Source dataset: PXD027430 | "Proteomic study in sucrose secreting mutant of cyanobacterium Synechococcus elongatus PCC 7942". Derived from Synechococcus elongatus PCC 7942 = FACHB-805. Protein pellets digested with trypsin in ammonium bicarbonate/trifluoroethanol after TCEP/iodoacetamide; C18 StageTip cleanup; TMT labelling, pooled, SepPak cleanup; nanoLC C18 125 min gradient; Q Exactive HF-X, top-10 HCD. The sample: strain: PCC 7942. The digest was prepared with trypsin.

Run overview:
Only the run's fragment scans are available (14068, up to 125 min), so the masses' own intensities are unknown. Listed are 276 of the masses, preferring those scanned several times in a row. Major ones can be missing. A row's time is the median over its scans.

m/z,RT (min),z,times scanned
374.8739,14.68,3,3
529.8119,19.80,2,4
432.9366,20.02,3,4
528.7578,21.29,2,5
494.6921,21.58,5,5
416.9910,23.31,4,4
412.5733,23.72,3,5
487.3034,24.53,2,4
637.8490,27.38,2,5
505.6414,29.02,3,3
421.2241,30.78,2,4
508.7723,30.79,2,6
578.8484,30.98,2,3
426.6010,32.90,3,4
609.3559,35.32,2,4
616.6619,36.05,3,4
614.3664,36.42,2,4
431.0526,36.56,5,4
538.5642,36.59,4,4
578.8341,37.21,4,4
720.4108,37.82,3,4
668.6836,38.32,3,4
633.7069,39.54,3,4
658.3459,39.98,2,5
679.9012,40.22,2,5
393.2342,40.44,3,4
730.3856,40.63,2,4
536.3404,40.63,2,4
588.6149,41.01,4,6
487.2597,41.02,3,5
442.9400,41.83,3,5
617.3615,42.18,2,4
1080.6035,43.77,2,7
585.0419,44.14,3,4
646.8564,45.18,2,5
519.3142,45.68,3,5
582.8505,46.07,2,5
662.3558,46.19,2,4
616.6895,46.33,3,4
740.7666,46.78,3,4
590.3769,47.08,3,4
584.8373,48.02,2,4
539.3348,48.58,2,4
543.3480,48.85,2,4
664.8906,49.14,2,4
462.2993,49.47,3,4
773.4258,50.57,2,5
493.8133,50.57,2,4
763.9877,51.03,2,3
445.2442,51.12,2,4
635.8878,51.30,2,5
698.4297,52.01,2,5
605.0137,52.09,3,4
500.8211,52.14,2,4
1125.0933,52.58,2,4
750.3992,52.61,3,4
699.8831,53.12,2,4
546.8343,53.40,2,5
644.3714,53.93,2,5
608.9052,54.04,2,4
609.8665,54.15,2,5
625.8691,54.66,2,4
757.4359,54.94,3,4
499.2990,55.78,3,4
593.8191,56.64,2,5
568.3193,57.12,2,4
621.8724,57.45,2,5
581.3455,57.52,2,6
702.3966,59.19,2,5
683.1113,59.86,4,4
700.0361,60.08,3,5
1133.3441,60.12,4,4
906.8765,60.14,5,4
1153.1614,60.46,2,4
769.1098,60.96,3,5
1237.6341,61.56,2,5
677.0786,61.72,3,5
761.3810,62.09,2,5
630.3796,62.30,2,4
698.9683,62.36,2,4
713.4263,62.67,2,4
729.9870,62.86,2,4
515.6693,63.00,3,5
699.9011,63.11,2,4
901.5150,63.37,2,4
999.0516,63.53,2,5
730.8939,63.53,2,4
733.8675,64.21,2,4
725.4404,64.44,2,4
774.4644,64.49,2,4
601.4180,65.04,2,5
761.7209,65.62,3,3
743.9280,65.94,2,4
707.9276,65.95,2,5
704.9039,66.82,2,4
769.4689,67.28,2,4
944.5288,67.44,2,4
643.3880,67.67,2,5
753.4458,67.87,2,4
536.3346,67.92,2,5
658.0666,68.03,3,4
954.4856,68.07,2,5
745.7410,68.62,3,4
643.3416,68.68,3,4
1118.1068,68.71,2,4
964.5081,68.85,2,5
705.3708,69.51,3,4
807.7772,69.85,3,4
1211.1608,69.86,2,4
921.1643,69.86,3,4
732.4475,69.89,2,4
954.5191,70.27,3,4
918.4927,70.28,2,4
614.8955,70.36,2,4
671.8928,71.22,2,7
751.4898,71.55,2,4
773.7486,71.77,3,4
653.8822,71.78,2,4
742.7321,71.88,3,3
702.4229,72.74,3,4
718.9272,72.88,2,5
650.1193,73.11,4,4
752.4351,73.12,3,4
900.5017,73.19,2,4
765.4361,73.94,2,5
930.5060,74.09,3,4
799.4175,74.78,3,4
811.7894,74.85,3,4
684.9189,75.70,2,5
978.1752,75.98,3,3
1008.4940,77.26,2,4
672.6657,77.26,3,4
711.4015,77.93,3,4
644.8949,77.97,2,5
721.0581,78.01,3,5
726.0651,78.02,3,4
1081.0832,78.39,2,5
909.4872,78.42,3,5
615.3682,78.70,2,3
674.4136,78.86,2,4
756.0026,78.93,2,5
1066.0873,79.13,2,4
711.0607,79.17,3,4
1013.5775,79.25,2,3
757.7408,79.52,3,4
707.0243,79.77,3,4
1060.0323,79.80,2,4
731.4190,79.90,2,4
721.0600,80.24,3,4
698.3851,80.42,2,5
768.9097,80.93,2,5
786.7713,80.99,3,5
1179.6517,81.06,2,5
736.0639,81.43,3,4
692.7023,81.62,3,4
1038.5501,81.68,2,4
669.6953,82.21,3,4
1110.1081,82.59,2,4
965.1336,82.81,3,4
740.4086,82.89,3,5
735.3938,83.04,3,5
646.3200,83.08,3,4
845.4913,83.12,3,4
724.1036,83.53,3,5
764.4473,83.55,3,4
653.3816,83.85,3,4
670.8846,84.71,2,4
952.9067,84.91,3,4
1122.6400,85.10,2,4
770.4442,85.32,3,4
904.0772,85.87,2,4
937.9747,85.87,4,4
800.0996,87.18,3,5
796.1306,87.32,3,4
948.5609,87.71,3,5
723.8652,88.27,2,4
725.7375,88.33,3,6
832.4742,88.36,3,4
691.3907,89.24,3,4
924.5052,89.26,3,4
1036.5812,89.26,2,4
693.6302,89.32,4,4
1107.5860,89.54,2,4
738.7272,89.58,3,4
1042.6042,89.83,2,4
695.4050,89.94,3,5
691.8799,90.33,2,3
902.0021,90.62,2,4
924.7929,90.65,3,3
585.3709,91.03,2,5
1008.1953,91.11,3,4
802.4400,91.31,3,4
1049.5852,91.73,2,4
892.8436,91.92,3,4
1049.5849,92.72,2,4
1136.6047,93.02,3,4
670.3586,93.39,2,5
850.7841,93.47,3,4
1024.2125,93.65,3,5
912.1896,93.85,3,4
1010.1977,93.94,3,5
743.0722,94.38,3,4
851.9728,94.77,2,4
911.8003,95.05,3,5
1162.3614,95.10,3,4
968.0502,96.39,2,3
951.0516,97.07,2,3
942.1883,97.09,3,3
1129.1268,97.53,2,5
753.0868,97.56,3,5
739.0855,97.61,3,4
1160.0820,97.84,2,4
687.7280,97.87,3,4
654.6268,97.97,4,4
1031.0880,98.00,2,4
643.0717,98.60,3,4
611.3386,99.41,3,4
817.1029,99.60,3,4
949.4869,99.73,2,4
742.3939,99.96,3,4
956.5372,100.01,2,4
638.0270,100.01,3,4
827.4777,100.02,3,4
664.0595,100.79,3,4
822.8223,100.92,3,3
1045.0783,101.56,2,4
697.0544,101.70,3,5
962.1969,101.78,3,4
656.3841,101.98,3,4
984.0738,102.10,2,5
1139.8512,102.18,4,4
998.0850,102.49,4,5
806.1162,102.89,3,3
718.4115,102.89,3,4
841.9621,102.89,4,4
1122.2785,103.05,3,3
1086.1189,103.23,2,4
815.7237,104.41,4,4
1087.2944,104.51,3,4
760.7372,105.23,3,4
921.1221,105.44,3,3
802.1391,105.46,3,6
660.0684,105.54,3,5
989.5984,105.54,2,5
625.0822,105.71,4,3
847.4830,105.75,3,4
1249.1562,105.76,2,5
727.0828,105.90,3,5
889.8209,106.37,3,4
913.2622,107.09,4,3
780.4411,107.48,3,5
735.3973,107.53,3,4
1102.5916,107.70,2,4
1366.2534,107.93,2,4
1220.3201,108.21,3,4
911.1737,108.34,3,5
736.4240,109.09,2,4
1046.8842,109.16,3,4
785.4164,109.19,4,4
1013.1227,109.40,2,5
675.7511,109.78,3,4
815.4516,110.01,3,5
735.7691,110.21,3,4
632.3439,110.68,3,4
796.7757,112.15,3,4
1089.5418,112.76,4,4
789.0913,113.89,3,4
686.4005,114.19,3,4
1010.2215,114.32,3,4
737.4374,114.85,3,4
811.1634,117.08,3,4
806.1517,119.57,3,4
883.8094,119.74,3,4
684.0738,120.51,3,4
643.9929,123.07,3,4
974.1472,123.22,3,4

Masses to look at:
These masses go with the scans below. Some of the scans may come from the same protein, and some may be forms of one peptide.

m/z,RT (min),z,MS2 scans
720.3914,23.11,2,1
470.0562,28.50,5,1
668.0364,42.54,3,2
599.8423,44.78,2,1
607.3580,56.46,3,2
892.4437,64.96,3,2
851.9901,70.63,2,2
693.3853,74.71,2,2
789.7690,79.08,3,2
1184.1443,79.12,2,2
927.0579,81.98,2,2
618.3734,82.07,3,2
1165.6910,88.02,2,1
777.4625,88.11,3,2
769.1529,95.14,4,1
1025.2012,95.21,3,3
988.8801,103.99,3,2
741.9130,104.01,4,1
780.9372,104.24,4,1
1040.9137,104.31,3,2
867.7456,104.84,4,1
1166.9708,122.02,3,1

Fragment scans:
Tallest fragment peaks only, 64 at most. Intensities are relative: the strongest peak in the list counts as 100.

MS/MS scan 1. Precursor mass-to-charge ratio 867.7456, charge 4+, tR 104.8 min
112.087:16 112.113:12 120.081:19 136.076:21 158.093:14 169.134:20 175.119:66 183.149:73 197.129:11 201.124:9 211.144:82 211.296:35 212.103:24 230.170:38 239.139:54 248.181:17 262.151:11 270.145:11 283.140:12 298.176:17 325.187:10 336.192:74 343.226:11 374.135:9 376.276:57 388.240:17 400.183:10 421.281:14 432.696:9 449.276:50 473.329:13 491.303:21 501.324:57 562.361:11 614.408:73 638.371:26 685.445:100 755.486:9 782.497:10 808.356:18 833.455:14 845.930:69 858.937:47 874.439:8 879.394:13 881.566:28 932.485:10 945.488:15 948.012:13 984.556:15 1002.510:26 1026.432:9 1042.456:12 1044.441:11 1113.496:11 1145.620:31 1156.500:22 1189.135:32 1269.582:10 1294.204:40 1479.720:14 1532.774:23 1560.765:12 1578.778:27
Peak labels:
- imm. R-NH3, 112.09
- imm. F, 120.08
- y1-NH3, 158.09
- y1, 175.12
- cleaved tag, 230.17
- internal PNA, 283.14
- internal PIS, 298.18
- b2, 388.24
- a3, 473.33
- b3, 501.32
- b4, 614.41
- b5, 685.45
- b6, 782.50
- b7, 881.57
- y16²⁺, 948.01
- y8, 984.56
- y20²⁺, 1145.62
- y21²⁺, 1189.14
- y23²⁺, 1294.20
Candidate sequences: {"(tmt)-SALIAPVPISPNAIQQIVNRGDTFSIFLTR": 0.90}
From: DUF1400 domain-containing protein (Synpcc7942_0391, Q31R96)

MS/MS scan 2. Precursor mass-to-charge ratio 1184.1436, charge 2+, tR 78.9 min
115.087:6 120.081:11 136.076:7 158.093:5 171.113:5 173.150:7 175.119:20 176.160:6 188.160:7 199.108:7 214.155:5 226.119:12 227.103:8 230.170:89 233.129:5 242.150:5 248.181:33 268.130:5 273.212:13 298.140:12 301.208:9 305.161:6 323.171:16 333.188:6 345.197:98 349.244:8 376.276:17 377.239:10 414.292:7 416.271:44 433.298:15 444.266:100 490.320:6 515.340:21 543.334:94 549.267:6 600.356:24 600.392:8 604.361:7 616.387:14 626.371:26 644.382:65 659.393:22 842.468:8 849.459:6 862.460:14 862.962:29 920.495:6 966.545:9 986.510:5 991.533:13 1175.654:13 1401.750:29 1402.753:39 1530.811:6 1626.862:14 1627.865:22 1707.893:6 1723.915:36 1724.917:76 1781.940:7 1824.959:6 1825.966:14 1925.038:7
Peak labels:
- imm. F, 120.08
- y1-NH3, 158.09
- internal LG, 171.11
- y1, 175.12
- internal TP, 199.11
- internal QL-CO, 214.16
- internal PQ, 226.12
- internal PE, 227.10
- cleaved tag, 230.17
- internal QL, 242.15
- internal PEA, 298.14
- internal PPQ, 323.17
- y3, 333.19
- b1, 345.20
- a2, 416.27
- b2, 444.27
- a3, 515.34
- b3, 543.33
- internal PPQPE, 549.27
- a4, 616.39
- b4-H2O, 626.37
- b4, 644.38
- y7, 849.46
- y16²⁺, 862.46
- y16²⁺+i, 862.96
- y8, 920.50
- b7, 966.55
- y9, 991.53
- y11, 1175.65
- y13, 1401.75
- y13+i, 1402.75
- y15, 1626.86
- y15+i, 1627.87
- y16, 1723.92
- y17, 1824.96
Candidate sequences: {"(tmt)-DVVTPPQPEAIAAFQQLGTR": 0.99}
From: DUF1400 domain-containing protein (Synpcc7942_0391, Q31R96)

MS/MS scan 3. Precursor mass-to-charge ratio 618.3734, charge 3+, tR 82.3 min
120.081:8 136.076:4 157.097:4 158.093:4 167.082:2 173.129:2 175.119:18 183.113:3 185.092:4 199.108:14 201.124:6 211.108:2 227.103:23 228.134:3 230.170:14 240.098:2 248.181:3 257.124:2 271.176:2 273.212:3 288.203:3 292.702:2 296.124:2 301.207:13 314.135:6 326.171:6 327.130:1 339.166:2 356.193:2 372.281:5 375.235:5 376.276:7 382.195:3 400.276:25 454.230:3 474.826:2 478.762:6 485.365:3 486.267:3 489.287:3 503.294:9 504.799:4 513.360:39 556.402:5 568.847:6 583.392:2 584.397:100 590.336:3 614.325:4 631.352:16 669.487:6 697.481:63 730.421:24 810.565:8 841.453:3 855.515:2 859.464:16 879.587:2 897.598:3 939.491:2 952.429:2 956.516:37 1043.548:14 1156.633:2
Peak labels:
- internal SP-CO, 157.10
- y1-NH3, 158.09
- internal SP-H2O, 167.08
- internal LS-CO, 173.13
- y1, 175.12
- internal LS-H2O, 183.11
- internal SP, 185.09
- internal PE-CO, 199.11
- internal LS, 201.12
- internal PE, 227.10
- internal VQ, 228.13
- cleaved tag, 230.17
- internal QQ, 257.12
- y2-NH3, 271.18
- a1, 273.21
- y2, 288.20
- internal SPE-H2O, 296.12
- b1, 301.21
- internal SPE, 314.14
- internal PEV, 326.17
- internal VQQ, 356.19
- a2, 372.28
- y3, 375.24
- b2, 400.28
- internal PEVQ, 454.23
- y8²⁺, 478.76
- a3, 485.37
- y4-NH3, 486.27
- y4, 503.29
- b3, 513.36
- a4, 556.40
- b4, 584.40
- y5-NH3, 614.33
- y5, 631.35
- a5, 669.49
- b5, 697.48
- y6, 730.42
- b6, 810.57
- y7-H2O, 841.45
- y7, 859.46
- b7-H2O, 879.59
- b7, 897.60
- y8-NH3, 939.49
- y8, 956.52
- y9, 1043.55
- y10, 1156.63
Candidate sequences: {"(tmt)-AVLALLSPEVQQSIR": 0.99}
From: DUF1400 domain-containing protein (Synpcc7942_0391, Q31R96)

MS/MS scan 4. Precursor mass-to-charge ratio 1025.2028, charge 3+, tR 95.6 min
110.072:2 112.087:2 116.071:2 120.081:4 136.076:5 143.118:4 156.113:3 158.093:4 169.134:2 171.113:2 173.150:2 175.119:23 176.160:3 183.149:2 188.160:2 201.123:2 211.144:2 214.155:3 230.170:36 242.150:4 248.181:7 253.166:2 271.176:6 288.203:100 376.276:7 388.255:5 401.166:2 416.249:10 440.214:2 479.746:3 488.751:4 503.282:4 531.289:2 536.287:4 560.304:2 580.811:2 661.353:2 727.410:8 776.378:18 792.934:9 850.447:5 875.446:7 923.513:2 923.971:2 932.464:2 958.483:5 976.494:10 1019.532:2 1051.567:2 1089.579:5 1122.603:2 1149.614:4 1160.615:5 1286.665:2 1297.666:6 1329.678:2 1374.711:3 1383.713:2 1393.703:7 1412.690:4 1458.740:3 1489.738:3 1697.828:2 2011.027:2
Peak labels:
- imm. R-NH3, 112.09
- imm. F, 120.08
- internal AV-CO, 143.12
- y1-NH3, 158.09
- internal AV, 171.11
- y1, 175.12
- internal VT, 201.12
- cleaved tag, 230.17
- y2-NH3, 271.18
- y2, 288.20
- a1, 388.26
- internal AVDD, 401.17
- b1, 416.25
- internal PVGAD, 440.21
- b2, 503.28
- y5, 531.29
- b3, 560.30
- b4, 661.35
- y7, 727.41
- b5, 776.38
- y15²⁺, 792.93
- y16²⁺, 850.45
- b6, 875.45
- y9-NH3, 923.51
- b7-H2O, 958.48
- b7, 976.49
- p-NH3³⁺, 1019.53
- y10-NH3, 1051.57
- b8, 1089.58
- y11-NH3, 1122.60
- y22²⁺, 1149.61
- b9, 1160.62
- y26²⁺, 1329.68
- b11, 1374.71
- y13-NH3, 1383.71
- b25²⁺, 1393.70
- b12, 1489.74
Candidate sequences: {"(tmt)-WSGTDVTIAVDDLANFAQGRPVGADLR": 0.99}
From: DUF1400 domain-containing protein (Synpcc7942_0391, Q31R96)

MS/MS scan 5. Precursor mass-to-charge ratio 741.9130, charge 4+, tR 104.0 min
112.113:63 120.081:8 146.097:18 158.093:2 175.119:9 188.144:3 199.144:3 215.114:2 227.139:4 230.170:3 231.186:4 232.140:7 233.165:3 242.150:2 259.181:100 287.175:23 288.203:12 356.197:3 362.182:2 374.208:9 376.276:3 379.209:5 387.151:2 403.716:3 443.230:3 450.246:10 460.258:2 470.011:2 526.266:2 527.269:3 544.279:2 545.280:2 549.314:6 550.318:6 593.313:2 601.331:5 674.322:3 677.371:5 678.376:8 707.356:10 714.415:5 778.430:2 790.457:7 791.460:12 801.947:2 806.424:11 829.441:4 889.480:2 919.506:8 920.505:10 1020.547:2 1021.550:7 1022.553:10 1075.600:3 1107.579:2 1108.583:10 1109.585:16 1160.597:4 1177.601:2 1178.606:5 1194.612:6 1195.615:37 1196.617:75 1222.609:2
Peak labels:
- imm. F, 120.08
- y1-NH3, 158.09
- y1, 175.12
- cleaved tag, 230.17
- y2, 288.20
- b3, 593.31
- y5, 601.33
- b4, 707.36
- y6, 714.42
- a5, 778.43
- y15²⁺, 801.95
- b5, 806.42
- y7, 829.44
- b6, 919.51
- b8, 1075.60
Candidate sequences: {"(tmt)-SFENVLVGISSPPGPQALIDIPTDIR": 0.90}
From: DUF1400 domain-containing protein (Synpcc7942_0391, Q31R96)

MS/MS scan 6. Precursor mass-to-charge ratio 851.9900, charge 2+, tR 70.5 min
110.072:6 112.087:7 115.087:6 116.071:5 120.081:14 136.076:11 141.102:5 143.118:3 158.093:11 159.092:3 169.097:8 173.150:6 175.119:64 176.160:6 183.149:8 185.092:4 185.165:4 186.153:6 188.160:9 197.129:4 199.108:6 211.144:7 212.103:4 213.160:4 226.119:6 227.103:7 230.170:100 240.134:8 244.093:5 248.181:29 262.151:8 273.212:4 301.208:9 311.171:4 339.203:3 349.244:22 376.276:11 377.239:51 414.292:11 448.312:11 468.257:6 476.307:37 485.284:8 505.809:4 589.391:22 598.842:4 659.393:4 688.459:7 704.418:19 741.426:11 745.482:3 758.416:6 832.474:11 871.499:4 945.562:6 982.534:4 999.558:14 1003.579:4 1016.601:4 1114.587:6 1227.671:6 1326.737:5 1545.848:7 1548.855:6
Peak labels:
- imm. R-NH3, 112.09
- imm. F, 120.08
- internal PA-CO, 141.10
- y1-NH3, 158.09
- internal PA, 169.10
- y1, 175.12
- internal VL-CO, 185.17
- internal TP, 199.11
- internal VL, 213.16
- cleaved tag, 230.17
- internal PAA, 240.13
- internal DQ, 244.09
- internal PAAA, 311.17
- a1, 349.24
- b1, 377.24
- a2, 448.31
- y5-NH3, 468.26
- b2, 476.31
- y5, 485.28
- b3, 589.39
- b4, 704.42
- y8, 758.42
- b5, 832.47
- y9, 871.50
- b6, 945.56
- y10-NH3, 982.53
- y10, 999.56
- b7, 1016.60
- y11, 1114.59
- y12, 1227.67
- y13, 1326.74
Candidate sequences: {"(tmt)-FVLDQLATTPAAAR": 0.99}
From: DUF1400 domain-containing protein (Synpcc7942_0391, Q31R96)
Further peaks fit a co-eluting peptide: (tmt)-FVLVGSGNPEEGELRPQLLDR/3 at m/z 852.13, with b4 688.46, y6 741.43, b5 745.48, b8 1003.58

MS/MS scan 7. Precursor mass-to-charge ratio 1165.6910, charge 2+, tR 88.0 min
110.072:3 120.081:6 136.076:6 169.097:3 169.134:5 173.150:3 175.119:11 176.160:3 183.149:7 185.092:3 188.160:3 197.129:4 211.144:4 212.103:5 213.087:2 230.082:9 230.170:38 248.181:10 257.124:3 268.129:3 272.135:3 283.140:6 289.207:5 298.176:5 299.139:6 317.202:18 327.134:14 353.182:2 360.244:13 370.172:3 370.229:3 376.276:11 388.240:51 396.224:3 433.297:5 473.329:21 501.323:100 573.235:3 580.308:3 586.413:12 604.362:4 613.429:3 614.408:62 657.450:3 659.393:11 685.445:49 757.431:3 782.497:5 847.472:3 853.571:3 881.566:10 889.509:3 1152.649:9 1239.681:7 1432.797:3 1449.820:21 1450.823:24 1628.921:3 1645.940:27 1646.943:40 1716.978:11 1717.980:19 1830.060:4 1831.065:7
Relative to scan 1, the neutral mass is about 1137.59 Da lighter. The peaks in common include that scan's b2, b3, b4, b5, b6, b7 and y1.
Peak labels:
- internal AP, 169.10
- internal PV-CO, 169.13
- y1, 175.12
- internal PI-CO, 183.15
- internal SP, 185.09
- internal PV, 197.13
- internal PI, 211.14
- internal PN, 212.10
- cleaved tag, 230.17
- internal QQ, 257.12
- y2-NH3, 272.14
- internal PNA, 283.14
- a1, 289.21
- internal PIS, 298.18
- b1, 317.20
- a2, 360.24
- internal SPNA, 370.17
- b2-H2O, 370.23
- b2, 388.24
- internal PNAI, 396.22
- a3, 473.33
- b3, 501.32
- internal PISPNA, 580.31
- a4, 586.41
- b4, 614.41
- a5, 657.45
- b5, 685.45
- y6, 757.43
- b6, 782.50
- a7, 853.57
- b7, 881.57
- y10, 1152.65
- y11, 1239.68
- y13-NH3, 1432.80
- y13, 1449.82
- y13+i, 1450.82
- y15-NH3, 1628.92
- y15, 1645.94
- y15+i, 1646.94
- y16, 1716.98
- y16+i, 1717.98
- b16, 1830.06
- b16+i, 1831.07
Candidate sequences: {"(tmt)-SALIAPVPISPNAIQQIVNR": 0.99}
From: DUF1400 domain-containing protein (Synpcc7942_0391, Q31R96)

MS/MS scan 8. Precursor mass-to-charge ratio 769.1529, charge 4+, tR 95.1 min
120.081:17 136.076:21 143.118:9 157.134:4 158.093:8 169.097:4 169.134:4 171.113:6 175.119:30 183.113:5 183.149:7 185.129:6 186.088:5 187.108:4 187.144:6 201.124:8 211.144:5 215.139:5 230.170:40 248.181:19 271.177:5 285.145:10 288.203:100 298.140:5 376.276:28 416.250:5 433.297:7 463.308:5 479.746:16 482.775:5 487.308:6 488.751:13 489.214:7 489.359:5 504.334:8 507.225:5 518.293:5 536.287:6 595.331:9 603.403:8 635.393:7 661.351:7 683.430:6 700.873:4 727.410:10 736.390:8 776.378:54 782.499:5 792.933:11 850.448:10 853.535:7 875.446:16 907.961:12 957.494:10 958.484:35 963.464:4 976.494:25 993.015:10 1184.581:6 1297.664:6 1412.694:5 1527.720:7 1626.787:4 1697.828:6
Same neutral mass as scan 4, in a different charge state and at about the same time. Recurring here: scan 4's b5, b6, b7, y1, y2, y7, y15²⁺ and y16²⁺.
Peak labels:
- imm. F, 120.08
- internal AV-CO, 143.12
- internal IA-CO, 157.13
- y1-NH3, 158.09
- internal AV, 171.11
- y1, 175.12
- internal VT-H2O, 183.11
- internal IA, 185.13
- internal AN, 186.09
- internal TI-CO, 187.14
- internal VT, 201.12
- internal TI, 215.14
- cleaved tag, 230.17
- y2-NH3, 271.18
- y2, 288.20
- b1, 416.25
- b4, 661.35
- y13²⁺, 700.87
- y7, 727.41
- y14²⁺, 736.39
- b5, 776.38
- y15²⁺, 792.93
- y16²⁺, 850.45
- b6, 875.45
- y17²⁺, 907.96
- y18²⁺, 957.49
- b7-H2O, 958.48
- b7, 976.49
- y19²⁺, 993.02
Candidate sequences: {"(tmt)-WSGTDVTIAVDDLANFAQGRPVGADLR": 0.99}
From: DUF1400 domain-containing protein (Synpcc7942_0391, Q31R96)

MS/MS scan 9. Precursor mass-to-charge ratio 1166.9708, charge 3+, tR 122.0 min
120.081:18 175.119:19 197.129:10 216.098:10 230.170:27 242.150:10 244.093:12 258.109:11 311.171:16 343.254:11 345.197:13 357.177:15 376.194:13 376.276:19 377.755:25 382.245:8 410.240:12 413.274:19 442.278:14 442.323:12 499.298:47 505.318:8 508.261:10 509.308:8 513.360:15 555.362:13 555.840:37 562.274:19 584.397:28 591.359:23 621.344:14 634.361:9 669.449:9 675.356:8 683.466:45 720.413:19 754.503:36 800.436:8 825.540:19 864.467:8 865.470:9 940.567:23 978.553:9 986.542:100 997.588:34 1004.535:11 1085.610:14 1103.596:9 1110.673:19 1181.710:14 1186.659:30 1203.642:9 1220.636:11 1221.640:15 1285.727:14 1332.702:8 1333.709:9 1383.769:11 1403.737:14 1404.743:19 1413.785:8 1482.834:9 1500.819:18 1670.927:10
Peak labels:
- imm. F, 120.08
- y1, 175.12
- internal VP, 197.13
- internal SQ, 216.10
- cleaved tag, 230.17
- internal VAA, 242.15
- internal ADG, 244.09
- internal AAD, 258.11
- b1, 343.25
- internal VAAD, 357.18
- y4, 376.19
- b2, 442.32
- b3, 513.36
- y5, 562.27
- b4, 584.40
- y12-H2O²⁺, 634.36
- y6, 675.36
- b5, 683.47
- b6, 754.50
- b7, 825.54
- b8, 940.57
- y9, 986.54
- b9, 997.59
- y10, 1085.61
- b10, 1110.67
- b11, 1181.71
- y11, 1186.66
- y12, 1285.73
- b13, 1383.77
- y13, 1413.79
- b14, 1482.83
- y14, 1500.82
- y16, 1670.93
Candidate sequences: {"(tmt)-IVAAVAADGLASDVFGAAGLSQVTVPTLIWGGSR": 0.90}
From: DUF1400 domain-containing protein (Synpcc7942_0391, Q31R96)

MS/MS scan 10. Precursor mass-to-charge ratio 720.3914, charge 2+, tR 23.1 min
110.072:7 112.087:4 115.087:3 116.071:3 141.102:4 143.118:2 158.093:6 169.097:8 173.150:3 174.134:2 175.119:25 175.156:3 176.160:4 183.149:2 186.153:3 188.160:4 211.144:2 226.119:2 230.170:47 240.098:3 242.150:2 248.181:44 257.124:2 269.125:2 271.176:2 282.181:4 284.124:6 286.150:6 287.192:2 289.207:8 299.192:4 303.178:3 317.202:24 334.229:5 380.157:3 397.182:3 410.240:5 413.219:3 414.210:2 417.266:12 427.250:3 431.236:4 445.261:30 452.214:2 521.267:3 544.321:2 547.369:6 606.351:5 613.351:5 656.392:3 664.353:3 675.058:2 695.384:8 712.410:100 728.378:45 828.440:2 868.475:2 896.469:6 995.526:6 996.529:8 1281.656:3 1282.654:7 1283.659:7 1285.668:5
Peak labels:
- imm. R-NH3, 112.09
- internal PA-CO, 141.10
- y1-NH3, 158.09
- internal PA, 169.10
- y1, 175.12
- internal QP, 226.12
- cleaved tag, 230.17
- internal LQ, 242.15
- internal QQ, 257.12
- internal PAL, 282.18
- internal PAD, 284.12
- y2-NH3, 286.15
- a1, 289.21
- y2, 303.18
- b1, 317.20
- internal PALQ, 410.24
- y3-NH3, 414.21
- a2, 417.27
- b2-H2O, 427.25
- y3, 431.24
- b2, 445.26
- internal PADPA, 452.21
- y4, 544.32
- b4, 613.35
- y6-NH3, 695.38
- y6, 712.41
- b5, 728.38
- a7, 868.48
- b7, 896.47
- y9, 995.53
- y9+i, 996.53
Candidate sequences: {"(tmt)-SQPADPALQQR": 0.99}
From: DUF1400 domain-containing protein (Synpcc7942_0391, Q31R96)

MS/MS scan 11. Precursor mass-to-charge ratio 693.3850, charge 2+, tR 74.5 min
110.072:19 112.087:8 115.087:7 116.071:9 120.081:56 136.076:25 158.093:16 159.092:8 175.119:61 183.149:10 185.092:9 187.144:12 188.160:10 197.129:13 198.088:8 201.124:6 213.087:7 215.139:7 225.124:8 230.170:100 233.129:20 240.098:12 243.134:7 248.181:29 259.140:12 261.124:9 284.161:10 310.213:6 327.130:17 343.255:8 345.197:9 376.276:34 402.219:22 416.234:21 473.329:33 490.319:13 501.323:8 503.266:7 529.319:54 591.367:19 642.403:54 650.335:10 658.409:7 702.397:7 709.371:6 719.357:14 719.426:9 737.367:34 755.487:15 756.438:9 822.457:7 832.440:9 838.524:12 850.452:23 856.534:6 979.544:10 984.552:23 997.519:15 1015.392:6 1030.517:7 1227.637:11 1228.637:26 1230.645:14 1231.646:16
Peak labels:
- imm. R-NH3, 112.09
- imm. F, 120.08
- y1-NH3, 158.09
- y1, 175.12
- cleaved tag, 230.17
- y2-NH3, 259.14
- b2, 402.22
- b3, 503.27
- b4, 650.34
- a5, 709.37
- b5-H2O, 719.36
- b5, 737.37
- a6, 822.46
- b6-H2O, 832.44
- b6, 850.45
- y8, 984.55
- b7, 997.52
Candidate sequences: {"(tmt)-GDTFSIFLTR": 0.99}
From: DUF1400 domain-containing protein (Synpcc7942_0391, Q31R96)

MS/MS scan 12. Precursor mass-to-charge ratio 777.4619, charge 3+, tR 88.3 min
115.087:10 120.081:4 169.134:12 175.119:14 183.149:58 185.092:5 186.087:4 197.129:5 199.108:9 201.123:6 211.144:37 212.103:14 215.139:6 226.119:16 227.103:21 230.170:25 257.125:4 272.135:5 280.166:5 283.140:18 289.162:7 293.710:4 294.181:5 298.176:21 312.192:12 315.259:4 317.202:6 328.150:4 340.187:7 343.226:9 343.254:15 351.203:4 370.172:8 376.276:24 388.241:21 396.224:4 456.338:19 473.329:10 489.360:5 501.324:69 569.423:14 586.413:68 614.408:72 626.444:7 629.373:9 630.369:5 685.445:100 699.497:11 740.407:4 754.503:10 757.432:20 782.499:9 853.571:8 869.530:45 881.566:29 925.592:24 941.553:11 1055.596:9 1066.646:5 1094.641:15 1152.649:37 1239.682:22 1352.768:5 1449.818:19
Same neutral mass as scan 7, at another charge and at about the same time. The peaks in common include scan 7's b5, b6, b7, y1, y6, y10, y11 and y13.
Peak labels:
- internal PV-CO, 169.13
- y1, 175.12
- internal PI-CO, 183.15
- internal SP, 185.09
- internal NA, 186.09
- internal PV, 197.13
- internal IS, 201.12
- internal PI, 211.14
- internal PN, 212.10
- cleaved tag, 230.17
- internal QQ, 257.13
- y2-NH3, 272.14
- internal PIS-H2O, 280.17
- internal PNA, 283.14
- y2, 289.16
- internal PVP, 294.18
- internal PIS, 298.18
- b1, 317.20
- internal SPNA, 370.17
- b2, 388.24
- internal PNAI, 396.22
- a3, 473.33
- b3, 501.32
- b4, 614.41
- y5, 629.37
- b5, 685.45
- y6-NH3, 740.41
- y6, 757.43
- b6, 782.50
- a7, 853.57
- b7, 881.57
- y8, 941.55
- y9, 1055.60
- y10, 1152.65
- y11, 1239.68
- y12, 1352.77
- y13, 1449.82
Candidate sequences: {"(tmt)-SALIAPVPISPNAIQQIVNR": 0.98}
From: DUF1400 domain-containing protein (Synpcc7942_0391, Q31R96)
Further peaks fit a co-eluting peptide: (tmt)-LILGQDPQPLTPELPLK(tmt)/3 at m/z 777.47, with y1 376.28, b2 456.34, y2 489.36, b3 569.42, y3 586.41, b4 626.44, y4 699.50, b5 754.50, b6 869.53, y6 925.59, b8 1094.64

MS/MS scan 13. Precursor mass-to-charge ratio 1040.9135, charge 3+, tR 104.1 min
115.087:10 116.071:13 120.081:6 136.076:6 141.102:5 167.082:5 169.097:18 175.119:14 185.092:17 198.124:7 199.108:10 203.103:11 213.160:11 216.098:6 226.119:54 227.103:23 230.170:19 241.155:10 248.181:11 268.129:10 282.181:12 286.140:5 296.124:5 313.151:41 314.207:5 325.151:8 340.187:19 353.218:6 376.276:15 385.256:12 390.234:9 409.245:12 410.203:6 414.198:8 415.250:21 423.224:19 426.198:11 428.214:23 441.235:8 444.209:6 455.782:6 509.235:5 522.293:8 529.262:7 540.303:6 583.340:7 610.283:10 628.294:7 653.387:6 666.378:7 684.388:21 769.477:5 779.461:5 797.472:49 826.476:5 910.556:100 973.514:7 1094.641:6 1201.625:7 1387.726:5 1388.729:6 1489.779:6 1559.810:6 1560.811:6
Peak labels:
- y1, 116.07
- internal PA-CO, 141.10
- internal PA, 169.10
- y2-H2O, 185.09
- internal QP-CO, 198.12
- internal TP, 199.11
- y2, 203.10
- internal VL, 213.16
- internal QS, 216.10
- internal QP, 226.12
- internal PE, 227.10
- cleaved tag, 230.17
- internal PST-H2O, 268.13
- internal PST, 286.14
- y3-H2O, 313.15
- internal LTV, 314.21
- internal PEL, 340.19
- y4-H2O, 410.20
- internal TPQS, 414.20
- b2, 415.25
- y4, 428.21
- internal TPEL, 441.24
- internal PSTGT, 444.21
- y5, 529.26
- internal PELTV, 540.30
- b4, 583.34
- internal PELTVL, 653.39
- b5-H2O, 666.38
- b5, 684.39
- a6, 769.48
- b6-H2O, 779.46
- b6, 797.47
- b7, 910.56
- b9, 1094.64
Candidate sequences: {"(tmt)-GQPATLLPSTGTTTIATPELTVLVTPQSP": 0.90}
From: DUF1400 domain-containing protein (Synpcc7942_0391, Q31R96)

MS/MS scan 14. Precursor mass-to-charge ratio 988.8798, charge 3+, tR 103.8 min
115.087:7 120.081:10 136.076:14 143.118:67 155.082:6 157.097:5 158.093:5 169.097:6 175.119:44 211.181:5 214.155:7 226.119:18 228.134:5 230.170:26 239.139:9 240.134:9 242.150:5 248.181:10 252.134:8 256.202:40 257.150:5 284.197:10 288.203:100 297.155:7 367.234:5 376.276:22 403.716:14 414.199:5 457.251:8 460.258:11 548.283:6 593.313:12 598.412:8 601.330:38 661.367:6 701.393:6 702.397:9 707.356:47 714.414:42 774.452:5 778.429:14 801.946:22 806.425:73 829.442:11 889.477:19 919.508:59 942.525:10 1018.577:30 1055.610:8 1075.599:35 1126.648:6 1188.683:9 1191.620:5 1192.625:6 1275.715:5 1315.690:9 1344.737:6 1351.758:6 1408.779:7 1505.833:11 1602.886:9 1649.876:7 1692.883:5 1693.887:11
Same neutral mass as scan 5, at another charge and at about the same time. Recurring here: scan 5's b6, b8, y1, y2, y5, y6, y7 and y15²⁺.
Peak labels:
- imm. F, 120.08
- internal PG, 155.08
- internal VG, 157.10
- y1-NH3, 158.09
- y1, 175.12
- internal PQ, 226.12
- cleaved tag, 230.17
- internal PPG, 252.13
- y2, 288.20
- internal PQA, 297.16
- internal PPGPQA, 548.28
- b3, 593.31
- y5, 601.33
- b4, 707.36
- y6, 714.41
- a5, 778.43
- y15²⁺, 801.95
- b5, 806.43
- y7, 829.44
- b6, 919.51
- y8, 942.53
- b7, 1018.58
- y9, 1055.61
- b8, 1075.60
- y10, 1126.65
- b9, 1188.68
- b10, 1275.72
- b11-H2O, 1344.74
- y12, 1351.76
- y13, 1408.78
- y14, 1505.83
- y15, 1602.89
- b15-NH3, 1693.89
Candidate sequences: {"(tmt)-SFENVLVGISSPPGPQALIDIPTDIR": 0.99}
From: DUF1400 domain-containing protein (Synpcc7942_0391, Q31R96)

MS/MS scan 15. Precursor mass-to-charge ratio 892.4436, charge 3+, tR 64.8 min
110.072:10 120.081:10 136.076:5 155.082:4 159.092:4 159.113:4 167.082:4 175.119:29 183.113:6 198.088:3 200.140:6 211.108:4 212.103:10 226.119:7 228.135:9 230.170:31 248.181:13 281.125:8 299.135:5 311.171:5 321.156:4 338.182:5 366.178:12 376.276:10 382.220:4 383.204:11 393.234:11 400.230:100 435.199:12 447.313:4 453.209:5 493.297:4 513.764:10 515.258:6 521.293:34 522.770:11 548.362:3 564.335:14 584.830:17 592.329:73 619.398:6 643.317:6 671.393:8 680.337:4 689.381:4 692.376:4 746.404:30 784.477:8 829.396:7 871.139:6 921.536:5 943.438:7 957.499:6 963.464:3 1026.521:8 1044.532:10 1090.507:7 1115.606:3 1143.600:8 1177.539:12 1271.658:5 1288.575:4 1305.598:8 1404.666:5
Peak labels:
- imm. F, 120.08
- imm. Y, 136.08
- internal PG, 155.08
- imm. W, 159.09
- y1, 175.12
- internal VQ-CO, 200.14
- internal PN, 212.10
- internal PQ, 226.12
- internal VQ, 228.14
- cleaved tag, 230.17
- internal PNS-H2O, 281.13
- internal PNS, 299.14
- internal PGPN, 366.18
- y3-H2O, 382.22
- y3-NH3, 383.20
- b1, 393.23
- y3, 400.23
- internal PGPNS, 453.21
- a2, 493.30
- y4, 515.26
- b2, 521.29
- a3, 564.34
- b3, 592.33
- y5, 643.32
- b4, 689.38
- b5, 746.40
- y6, 829.40
- y7, 943.44
- b7, 957.50
- b8-H2O, 1026.52
- b8, 1044.53
- y8, 1090.51
- a9, 1115.61
- b9, 1143.60
- y9, 1177.54
- b10, 1271.66
- y10-NH3, 1288.58
- y10, 1305.60
- y11, 1404.67
Candidate sequences: {"(tmt)-YQAPGPNSVQVQSFNWQDPQR": 0.99}
From: DUF1400 domain-containing protein (Synpcc7942_0391, Q31R96)

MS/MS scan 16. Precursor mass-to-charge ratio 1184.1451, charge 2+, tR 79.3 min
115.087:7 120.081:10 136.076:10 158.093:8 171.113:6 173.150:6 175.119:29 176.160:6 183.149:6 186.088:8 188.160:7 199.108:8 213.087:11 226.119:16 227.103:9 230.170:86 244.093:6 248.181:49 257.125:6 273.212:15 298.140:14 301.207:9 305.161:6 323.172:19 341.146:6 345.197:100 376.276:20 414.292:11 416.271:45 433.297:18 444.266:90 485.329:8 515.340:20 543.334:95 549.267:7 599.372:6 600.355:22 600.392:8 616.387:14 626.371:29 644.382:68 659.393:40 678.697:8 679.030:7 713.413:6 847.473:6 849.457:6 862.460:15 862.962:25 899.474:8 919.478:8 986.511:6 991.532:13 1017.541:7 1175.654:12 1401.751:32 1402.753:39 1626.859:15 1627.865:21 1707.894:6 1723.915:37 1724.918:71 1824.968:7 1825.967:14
The same precursor as scan 2 and at about the same time. Shared peaks include scan 2's y7, y9, y11, y13, y15, y16, y16²⁺ and y17.
Peak labels:
- imm. F, 120.08
- y1-NH3, 158.09
- internal LG, 171.11
- y1, 175.12
- internal TP, 199.11
- internal PQ, 226.12
- internal PE, 227.10
- cleaved tag, 230.17
- internal QQ, 257.13
- internal PEA, 298.14
- internal PPQ, 323.17
- b1, 345.20
- a2, 416.27
- b2, 444.27
- a3, 515.34
- b3, 543.33
- internal PPQPE, 549.27
- a4, 616.39
- b4-H2O, 626.37
- b4, 644.38
- y7, 849.46
- y16²⁺, 862.46
- y16²⁺+i, 862.96
- y9, 991.53
- y11, 1175.65
- y13, 1401.75
- y13+i, 1402.75
- y15, 1626.86
- y15+i, 1627.87
- y16, 1723.92
- y16+i, 1724.92
- y17, 1824.97
- y17+i, 1825.97
Candidate sequences: {"(tmt)-DVVTPPQPEAIAAFQQLGTR": 0.99}
From: DUF1400 domain-containing protein (Synpcc7942_0391, Q31R96)

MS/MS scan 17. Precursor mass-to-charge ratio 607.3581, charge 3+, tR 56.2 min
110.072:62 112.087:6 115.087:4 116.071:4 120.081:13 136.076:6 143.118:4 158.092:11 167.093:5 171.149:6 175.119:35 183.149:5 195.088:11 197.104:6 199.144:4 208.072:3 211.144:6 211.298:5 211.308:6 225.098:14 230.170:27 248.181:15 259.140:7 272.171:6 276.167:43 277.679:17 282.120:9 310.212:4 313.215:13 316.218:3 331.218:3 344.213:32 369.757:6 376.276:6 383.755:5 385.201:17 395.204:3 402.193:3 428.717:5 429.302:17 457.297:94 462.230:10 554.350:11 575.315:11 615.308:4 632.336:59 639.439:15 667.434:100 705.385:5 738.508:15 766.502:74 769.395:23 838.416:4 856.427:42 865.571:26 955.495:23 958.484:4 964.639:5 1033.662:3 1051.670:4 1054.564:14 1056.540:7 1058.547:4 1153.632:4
Peak labels:
- imm. H, 110.07
- imm. R-NH3, 112.09
- y1-NH3, 158.09
- internal HG-CO, 167.09
- internal VV-CO, 171.15
- y1, 175.12
- internal LP-CO, 183.15
- internal HG, 195.09
- internal SH-CO, 197.10
- internal VV, 199.14
- internal LP, 211.14
- internal SH, 225.10
- cleaved tag, 230.17
- y2-NH3, 259.14
- y2, 276.17
- internal SHG, 282.12
- internal PLV, 310.21
- a1, 316.22
- b1, 344.21
- y7²⁺, 385.20
- internal SHGL, 395.20
- y8²⁺, 428.72
- a2, 429.30
- b2, 457.30
- y4, 462.23
- b3, 554.35
- y5, 575.32
- y6-NH3, 615.31
- y6, 632.34
- a4, 639.44
- b4, 667.43
- a5, 738.51
- b5, 766.50
- y7, 769.40
- y8-H2O, 838.42
- y8, 856.43
- b6, 865.57
- y9, 955.50
- b7, 964.64
- b8-H2O, 1033.66
- b8, 1051.67
- y10, 1054.56
- y11, 1153.63
Candidate sequences: {"(tmt)-NLPLVVVSHGLGETR": 0.99}
From: DUF1400 domain-containing protein (Synpcc7942_0391, Q31R96)

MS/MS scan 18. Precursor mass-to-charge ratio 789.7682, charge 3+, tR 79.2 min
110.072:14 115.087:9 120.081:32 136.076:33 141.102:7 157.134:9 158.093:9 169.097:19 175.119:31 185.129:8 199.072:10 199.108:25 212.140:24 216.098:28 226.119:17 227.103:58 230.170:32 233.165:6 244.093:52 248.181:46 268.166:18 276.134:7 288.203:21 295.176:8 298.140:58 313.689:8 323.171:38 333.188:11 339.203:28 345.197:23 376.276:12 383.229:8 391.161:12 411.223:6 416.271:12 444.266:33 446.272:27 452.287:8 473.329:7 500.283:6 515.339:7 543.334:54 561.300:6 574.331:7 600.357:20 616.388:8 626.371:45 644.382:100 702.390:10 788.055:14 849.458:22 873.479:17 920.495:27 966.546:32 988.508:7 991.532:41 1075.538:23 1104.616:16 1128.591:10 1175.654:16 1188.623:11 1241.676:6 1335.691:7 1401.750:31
The same neutral mass as scan 16, in a different charge state and at about the same time. Recurring here: scan 16's b2, b3, b4, y1, y7, y9, y11 and y13.
Peak labels:
- imm. F, 120.08
- internal AI-CO, 157.13
- y1-NH3, 158.09
- y1, 175.12
- internal AI, 185.13
- internal TP, 199.11
- internal PQ, 226.12
- internal PE, 227.10
- cleaved tag, 230.17
- internal FQ, 276.13
- internal PEA, 298.14
- internal PPQ, 323.17
- y3, 333.19
- b1, 345.20
- internal PEAI, 411.22
- a2, 416.27
- b2, 444.27
- y4, 446.27
- a3, 515.34
- b3, 543.33
- y5, 574.33
- a4, 616.39
- b4-H2O, 626.37
- b4, 644.38
- y6, 702.39
- y7, 849.46
- y8, 920.50
- b7, 966.55
- y9, 991.53
- y10, 1104.62
- y11, 1175.65
- y13, 1401.75
Candidate sequences: {"(tmt)-DVVTPPQPEAIAAFQQLGTR": 0.99}
From: DUF1400 domain-containing protein (Synpcc7942_0391, Q31R96)

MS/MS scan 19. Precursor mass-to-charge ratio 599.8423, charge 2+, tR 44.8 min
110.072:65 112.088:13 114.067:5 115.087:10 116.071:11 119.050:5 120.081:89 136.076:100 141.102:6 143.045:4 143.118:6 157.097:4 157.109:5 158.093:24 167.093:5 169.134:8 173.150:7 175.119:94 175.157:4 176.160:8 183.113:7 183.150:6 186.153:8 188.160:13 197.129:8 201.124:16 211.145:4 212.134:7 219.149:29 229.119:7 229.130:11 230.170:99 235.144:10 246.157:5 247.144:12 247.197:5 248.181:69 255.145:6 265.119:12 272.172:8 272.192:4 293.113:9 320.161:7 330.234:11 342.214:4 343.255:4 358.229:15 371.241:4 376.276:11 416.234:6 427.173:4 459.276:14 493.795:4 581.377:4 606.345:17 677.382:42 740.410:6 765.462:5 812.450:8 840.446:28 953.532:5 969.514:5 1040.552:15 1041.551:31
Peak labels:
- imm. R-NH3, 112.09
- imm. F, 120.08
- imm. Y, 136.08
- y1-H2O, 157.11
- y1-NH3, 158.09
- y1, 175.12
- y2-NH3, 229.13
- cleaved tag, 230.17
- y2, 246.16
- internal TFA, 320.16
- a1, 330.23
- y3-NH3, 342.21
- b1, 358.23
- b2, 459.28
- b3, 606.35
- b4, 677.38
- y6, 740.41
- a5, 812.45
- b5, 840.45
- b6, 953.53
Candidate sequences: {"(tmt)-QTFAYLAR": 0.99}
From: DUF1400 domain-containing protein (Synpcc7942_0391, Q31R96)

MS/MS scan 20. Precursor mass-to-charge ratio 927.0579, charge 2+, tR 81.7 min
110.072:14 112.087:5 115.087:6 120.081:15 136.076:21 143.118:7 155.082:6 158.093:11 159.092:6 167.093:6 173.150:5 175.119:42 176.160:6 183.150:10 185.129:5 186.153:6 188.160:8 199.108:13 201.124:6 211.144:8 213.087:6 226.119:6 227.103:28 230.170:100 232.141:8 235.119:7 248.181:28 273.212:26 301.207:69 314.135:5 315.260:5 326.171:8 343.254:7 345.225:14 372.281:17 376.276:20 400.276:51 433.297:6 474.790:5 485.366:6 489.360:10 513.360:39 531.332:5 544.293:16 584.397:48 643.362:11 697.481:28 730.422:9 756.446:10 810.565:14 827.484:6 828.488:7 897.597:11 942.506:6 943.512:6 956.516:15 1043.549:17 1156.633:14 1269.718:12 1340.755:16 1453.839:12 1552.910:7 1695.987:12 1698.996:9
The same neutral mass as scan 3, in a different charge state. Shared peaks include that scan's b5, b6, b7, y1, y6, y8, y9 and y10.
Peak labels:
- imm. R-NH3, 112.09
- y1-NH3, 158.09
- y1, 175.12
- internal LA, 185.13
- internal PE-CO, 199.11
- internal LS, 201.12
- internal PE, 227.10
- cleaved tag, 230.17
- a1, 273.21
- b1, 301.21
- internal SPE, 314.14
- internal PEV, 326.17
- a2, 372.28
- b2, 400.28
- a3, 485.37
- b3, 513.36
- b4, 584.40
- b5, 697.48
- y6, 730.42
- b6, 810.57
- b7, 897.60
- y8, 956.52
- y9, 1043.55
- y10, 1156.63
- y11, 1269.72
- y12, 1340.76
- y13, 1453.84
- y14, 1552.91
Candidate sequences: {"(tmt)-AVLALLSPEVQQSIR": 0.99}
From: DUF1400 domain-containing protein (Synpcc7942_0391, Q31R96)

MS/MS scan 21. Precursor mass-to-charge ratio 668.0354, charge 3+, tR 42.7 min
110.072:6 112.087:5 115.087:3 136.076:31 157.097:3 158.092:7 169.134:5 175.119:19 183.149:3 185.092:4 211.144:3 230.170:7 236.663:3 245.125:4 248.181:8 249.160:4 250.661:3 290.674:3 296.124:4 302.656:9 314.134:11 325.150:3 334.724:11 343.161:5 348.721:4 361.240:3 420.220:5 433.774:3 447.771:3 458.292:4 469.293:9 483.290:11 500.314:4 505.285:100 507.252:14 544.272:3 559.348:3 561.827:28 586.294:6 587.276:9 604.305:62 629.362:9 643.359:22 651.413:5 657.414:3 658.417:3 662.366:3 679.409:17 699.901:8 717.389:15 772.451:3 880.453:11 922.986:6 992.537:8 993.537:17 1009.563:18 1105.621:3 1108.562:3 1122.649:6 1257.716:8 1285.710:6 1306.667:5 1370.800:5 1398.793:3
Peak labels:
- imm. R-NH3, 112.09
- imm. Y, 136.08
- internal PS-CO, 157.10
- y1-NH3, 158.09
- y1, 175.12
- internal LP-CO, 183.15
- internal PS, 185.09
- internal LP, 211.14
- cleaved tag, 230.17
- y2-NH3, 245.13
- b2²⁺, 250.66
- b3-NH3²⁺, 290.67
- internal PTD-H2O, 296.12
- y6²⁺, 302.66
- internal PTD, 314.13
- internal PSGT, 343.16
- b4²⁺, 348.72
- y4, 420.22
- b6²⁺, 447.77
- b2-NH3, 483.29
- b2, 500.31
- b7²⁺, 505.29
- y5, 507.25
- b8²⁺, 561.83
- y6-H2O, 586.29
- y6-NH3, 587.28
- y6, 604.31
- b9²⁺, 643.36
- p-NH3³⁺, 662.37
- b4-NH3, 679.41
- b10²⁺, 699.90
- y7, 717.39
- y8, 880.45
- b7-NH3, 992.54
- y9, 993.54
- b7, 1009.56
- b8-NH3, 1105.62
- y10, 1108.56
- b8, 1122.65
- a9, 1257.72
- b9, 1285.71
- y12, 1306.67
- a10, 1370.80
- b10, 1398.79
Candidate sequences: {"(tmt)-NRPVPTDLYLPSGTSR": 0.99}
From: DUF1400 domain-containing protein (Synpcc7942_0391, Q31R96)

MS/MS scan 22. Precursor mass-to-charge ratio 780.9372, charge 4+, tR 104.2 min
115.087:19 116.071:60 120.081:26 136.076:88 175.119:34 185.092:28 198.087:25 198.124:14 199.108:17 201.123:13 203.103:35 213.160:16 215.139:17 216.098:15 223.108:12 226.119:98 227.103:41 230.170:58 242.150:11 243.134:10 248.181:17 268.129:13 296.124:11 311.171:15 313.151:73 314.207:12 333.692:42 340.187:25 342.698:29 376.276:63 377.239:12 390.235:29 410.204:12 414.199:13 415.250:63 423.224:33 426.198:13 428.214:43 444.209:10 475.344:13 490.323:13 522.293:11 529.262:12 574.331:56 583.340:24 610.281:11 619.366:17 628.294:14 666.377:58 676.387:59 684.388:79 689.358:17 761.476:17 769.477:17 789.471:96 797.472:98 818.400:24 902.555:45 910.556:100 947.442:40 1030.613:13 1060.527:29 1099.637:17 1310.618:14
The same neutral mass as scan 13, in a different charge state and at about the same time. The peaks in common include scan 13's b4, b5, b6, b7, y1, y2, y4 and y5.
Peak labels:
- y1, 116.07
- y2-H2O, 185.09
- y2, 203.10
- cleaved tag, 230.17
- y3-H2O, 313.15
- internal LTV, 314.21
- internal PEL, 340.19
- y4-H2O, 410.20
- internal TPQS, 414.20
- b2, 415.25
- y4, 428.21
- internal PSTGT, 444.21
- y5, 529.26
- b4, 583.34
- b5-H2O, 666.38
- b5, 684.39
- a6, 769.48
- b6, 797.47
- b7, 910.56
Candidate sequences: {"(tmt)-GQPATLLPSTGTTTIATPELTVLVTPQSP": 0.90}
From: DUF1400 domain-containing protein (Synpcc7942_0391, Q31R96)
Further peaks fit a co-eluting peptide: (tmt)-FIEGLLQSYLEEDGQTIR/3 at m/z 780.75, with y1 175.12, b2 490.32, y5 574.33, b3 619.37, b4 676.39, y6 689.36, b5 789.47, y7 818.40, b6 902.56, y8 947.44, b7 1030.61, y9 1060.53, y11 1310.62

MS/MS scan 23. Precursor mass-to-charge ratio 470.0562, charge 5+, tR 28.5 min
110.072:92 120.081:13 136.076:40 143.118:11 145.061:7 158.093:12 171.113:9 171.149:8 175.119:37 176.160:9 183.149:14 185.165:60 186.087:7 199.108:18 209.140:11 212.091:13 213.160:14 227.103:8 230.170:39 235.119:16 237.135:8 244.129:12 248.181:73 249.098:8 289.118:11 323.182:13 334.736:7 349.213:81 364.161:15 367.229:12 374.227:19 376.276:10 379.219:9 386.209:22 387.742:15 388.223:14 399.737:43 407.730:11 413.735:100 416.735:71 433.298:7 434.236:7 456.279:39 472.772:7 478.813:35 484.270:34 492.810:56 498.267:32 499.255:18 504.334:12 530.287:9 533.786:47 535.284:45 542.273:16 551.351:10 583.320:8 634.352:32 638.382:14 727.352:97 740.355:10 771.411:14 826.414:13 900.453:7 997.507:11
Peak labels:
- imm. H, 110.07
- imm. Y, 136.08
- y1-NH3, 158.09
- y1, 175.12
- cleaved tag, 230.17
- internal PEH, 364.16
- b1, 367.23
- b5-H2O²⁺, 379.22
- y7²⁺, 386.21
- b5²⁺, 388.22
- b6-H2O²⁺, 407.73
- b6²⁺, 416.74
- y4, 434.24
- b7²⁺, 498.27
- y9²⁺, 499.26
- b8²⁺, 533.79
- y5, 535.28
- b3, 551.35
- b9²⁺, 583.32
- y6, 634.35
- b4, 638.38
- y7, 771.41
- y8, 900.45
- y9, 997.51
Candidate sequences: {"(tmt)-HLASHGYAVALPEHVTTSAR": 0.99}
From: DUF1400 domain-containing protein (Synpcc7942_0391, Q31R96)

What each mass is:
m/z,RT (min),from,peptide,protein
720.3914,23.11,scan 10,(tmt)-SQPADPALQQR,DUF1400 domain-containing protein (Q31R96)
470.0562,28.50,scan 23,(tmt)-HLASHGYAVALPEHVTTSAR,DUF1400 domain-containing protein (Q31R96)
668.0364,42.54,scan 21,(tmt)-NRPVPTDLYLPSGTSR,DUF1400 domain-containing protein (Q31R96)
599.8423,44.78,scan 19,(tmt)-QTFAYLAR,DUF1400 domain-containing protein (Q31R96)
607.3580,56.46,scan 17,(tmt)-NLPLVVVSHGLGETR,DUF1400 domain-containing protein (Q31R96)
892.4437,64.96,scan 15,(tmt)-YQAPGPNSVQVQSFNWQDPQR,DUF1400 domain-containing protein (Q31R96)
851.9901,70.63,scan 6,(tmt)-FVLDQLATTPAAAR,DUF1400 domain-containing protein (Q31R96)
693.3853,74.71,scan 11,(tmt)-GDTFSIFLTR,DUF1400 domain-containing protein (Q31R96)
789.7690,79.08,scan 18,(tmt)-DVVTPPQPEAIAAFQQLGTR,DUF1400 domain-containing protein (Q31R96)
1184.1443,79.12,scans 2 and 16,(tmt)-DVVTPPQPEAIAAFQQLGTR,DUF1400 domain-containing protein (Q31R96)
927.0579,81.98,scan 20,(tmt)-AVLALLSPEVQQSIR,DUF1400 domain-containing protein (Q31R96)
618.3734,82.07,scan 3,(tmt)-AVLALLSPEVQQSIR,DUF1400 domain-containing protein (Q31R96)
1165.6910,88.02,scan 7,(tmt)-SALIAPVPISPNAIQQIVNR,DUF1400 domain-containing protein (Q31R96)
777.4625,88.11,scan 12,(tmt)-SALIAPVPISPNAIQQIVNR,DUF1400 domain-containing protein (Q31R96)
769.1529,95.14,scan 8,(tmt)-WSGTDVTIAVDDLANFAQGRPVGADLR,DUF1400 domain-containing protein (Q31R96)
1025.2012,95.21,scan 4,(tmt)-WSGTDVTIAVDDLANFAQGRPVGADLR,DUF1400 domain-containing protein (Q31R96)
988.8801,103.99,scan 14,(tmt)-SFENVLVGISSPPGPQALIDIPTDIR,DUF1400 domain-containing protein (Q31R96)
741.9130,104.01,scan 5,(tmt)-SFENVLVGISSPPGPQALIDIPTDIR,DUF1400 domain-containing protein (Q31R96)
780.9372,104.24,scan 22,(tmt)-GQPATLLPSTGTTTIATPELTVLVTPQSP,DUF1400 domain-containing protein (Q31R96)
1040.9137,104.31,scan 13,(tmt)-GQPATLLPSTGTTTIATPELTVLVTPQSP,DUF1400 domain-containing protein (Q31R96)
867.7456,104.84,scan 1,(tmt)-SALIAPVPISPNAIQQIVNRGDTFSIFLTR,DUF1400 domain-containing protein (Q31R96)
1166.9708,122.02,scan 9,(tmt)-IVAAVAADGLASDVFGAAGLSQVTVPTLIWGGSR,DUF1400 domain-containing protein (Q31R96)

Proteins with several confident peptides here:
- Scans 1, 2, 3, 4, 5, 6, 7, 8, 9, 10, 11, 12, 13, 14, 15, 16, 17, 18, 19, 20, 21, 22 and 23: 16 peptides of DUF1400 domain-containing protein (Synpcc7942_0391, Q31R96). These scans cover residues 38-109, 187-317, 385-438 and 498-526 of its 526 residues.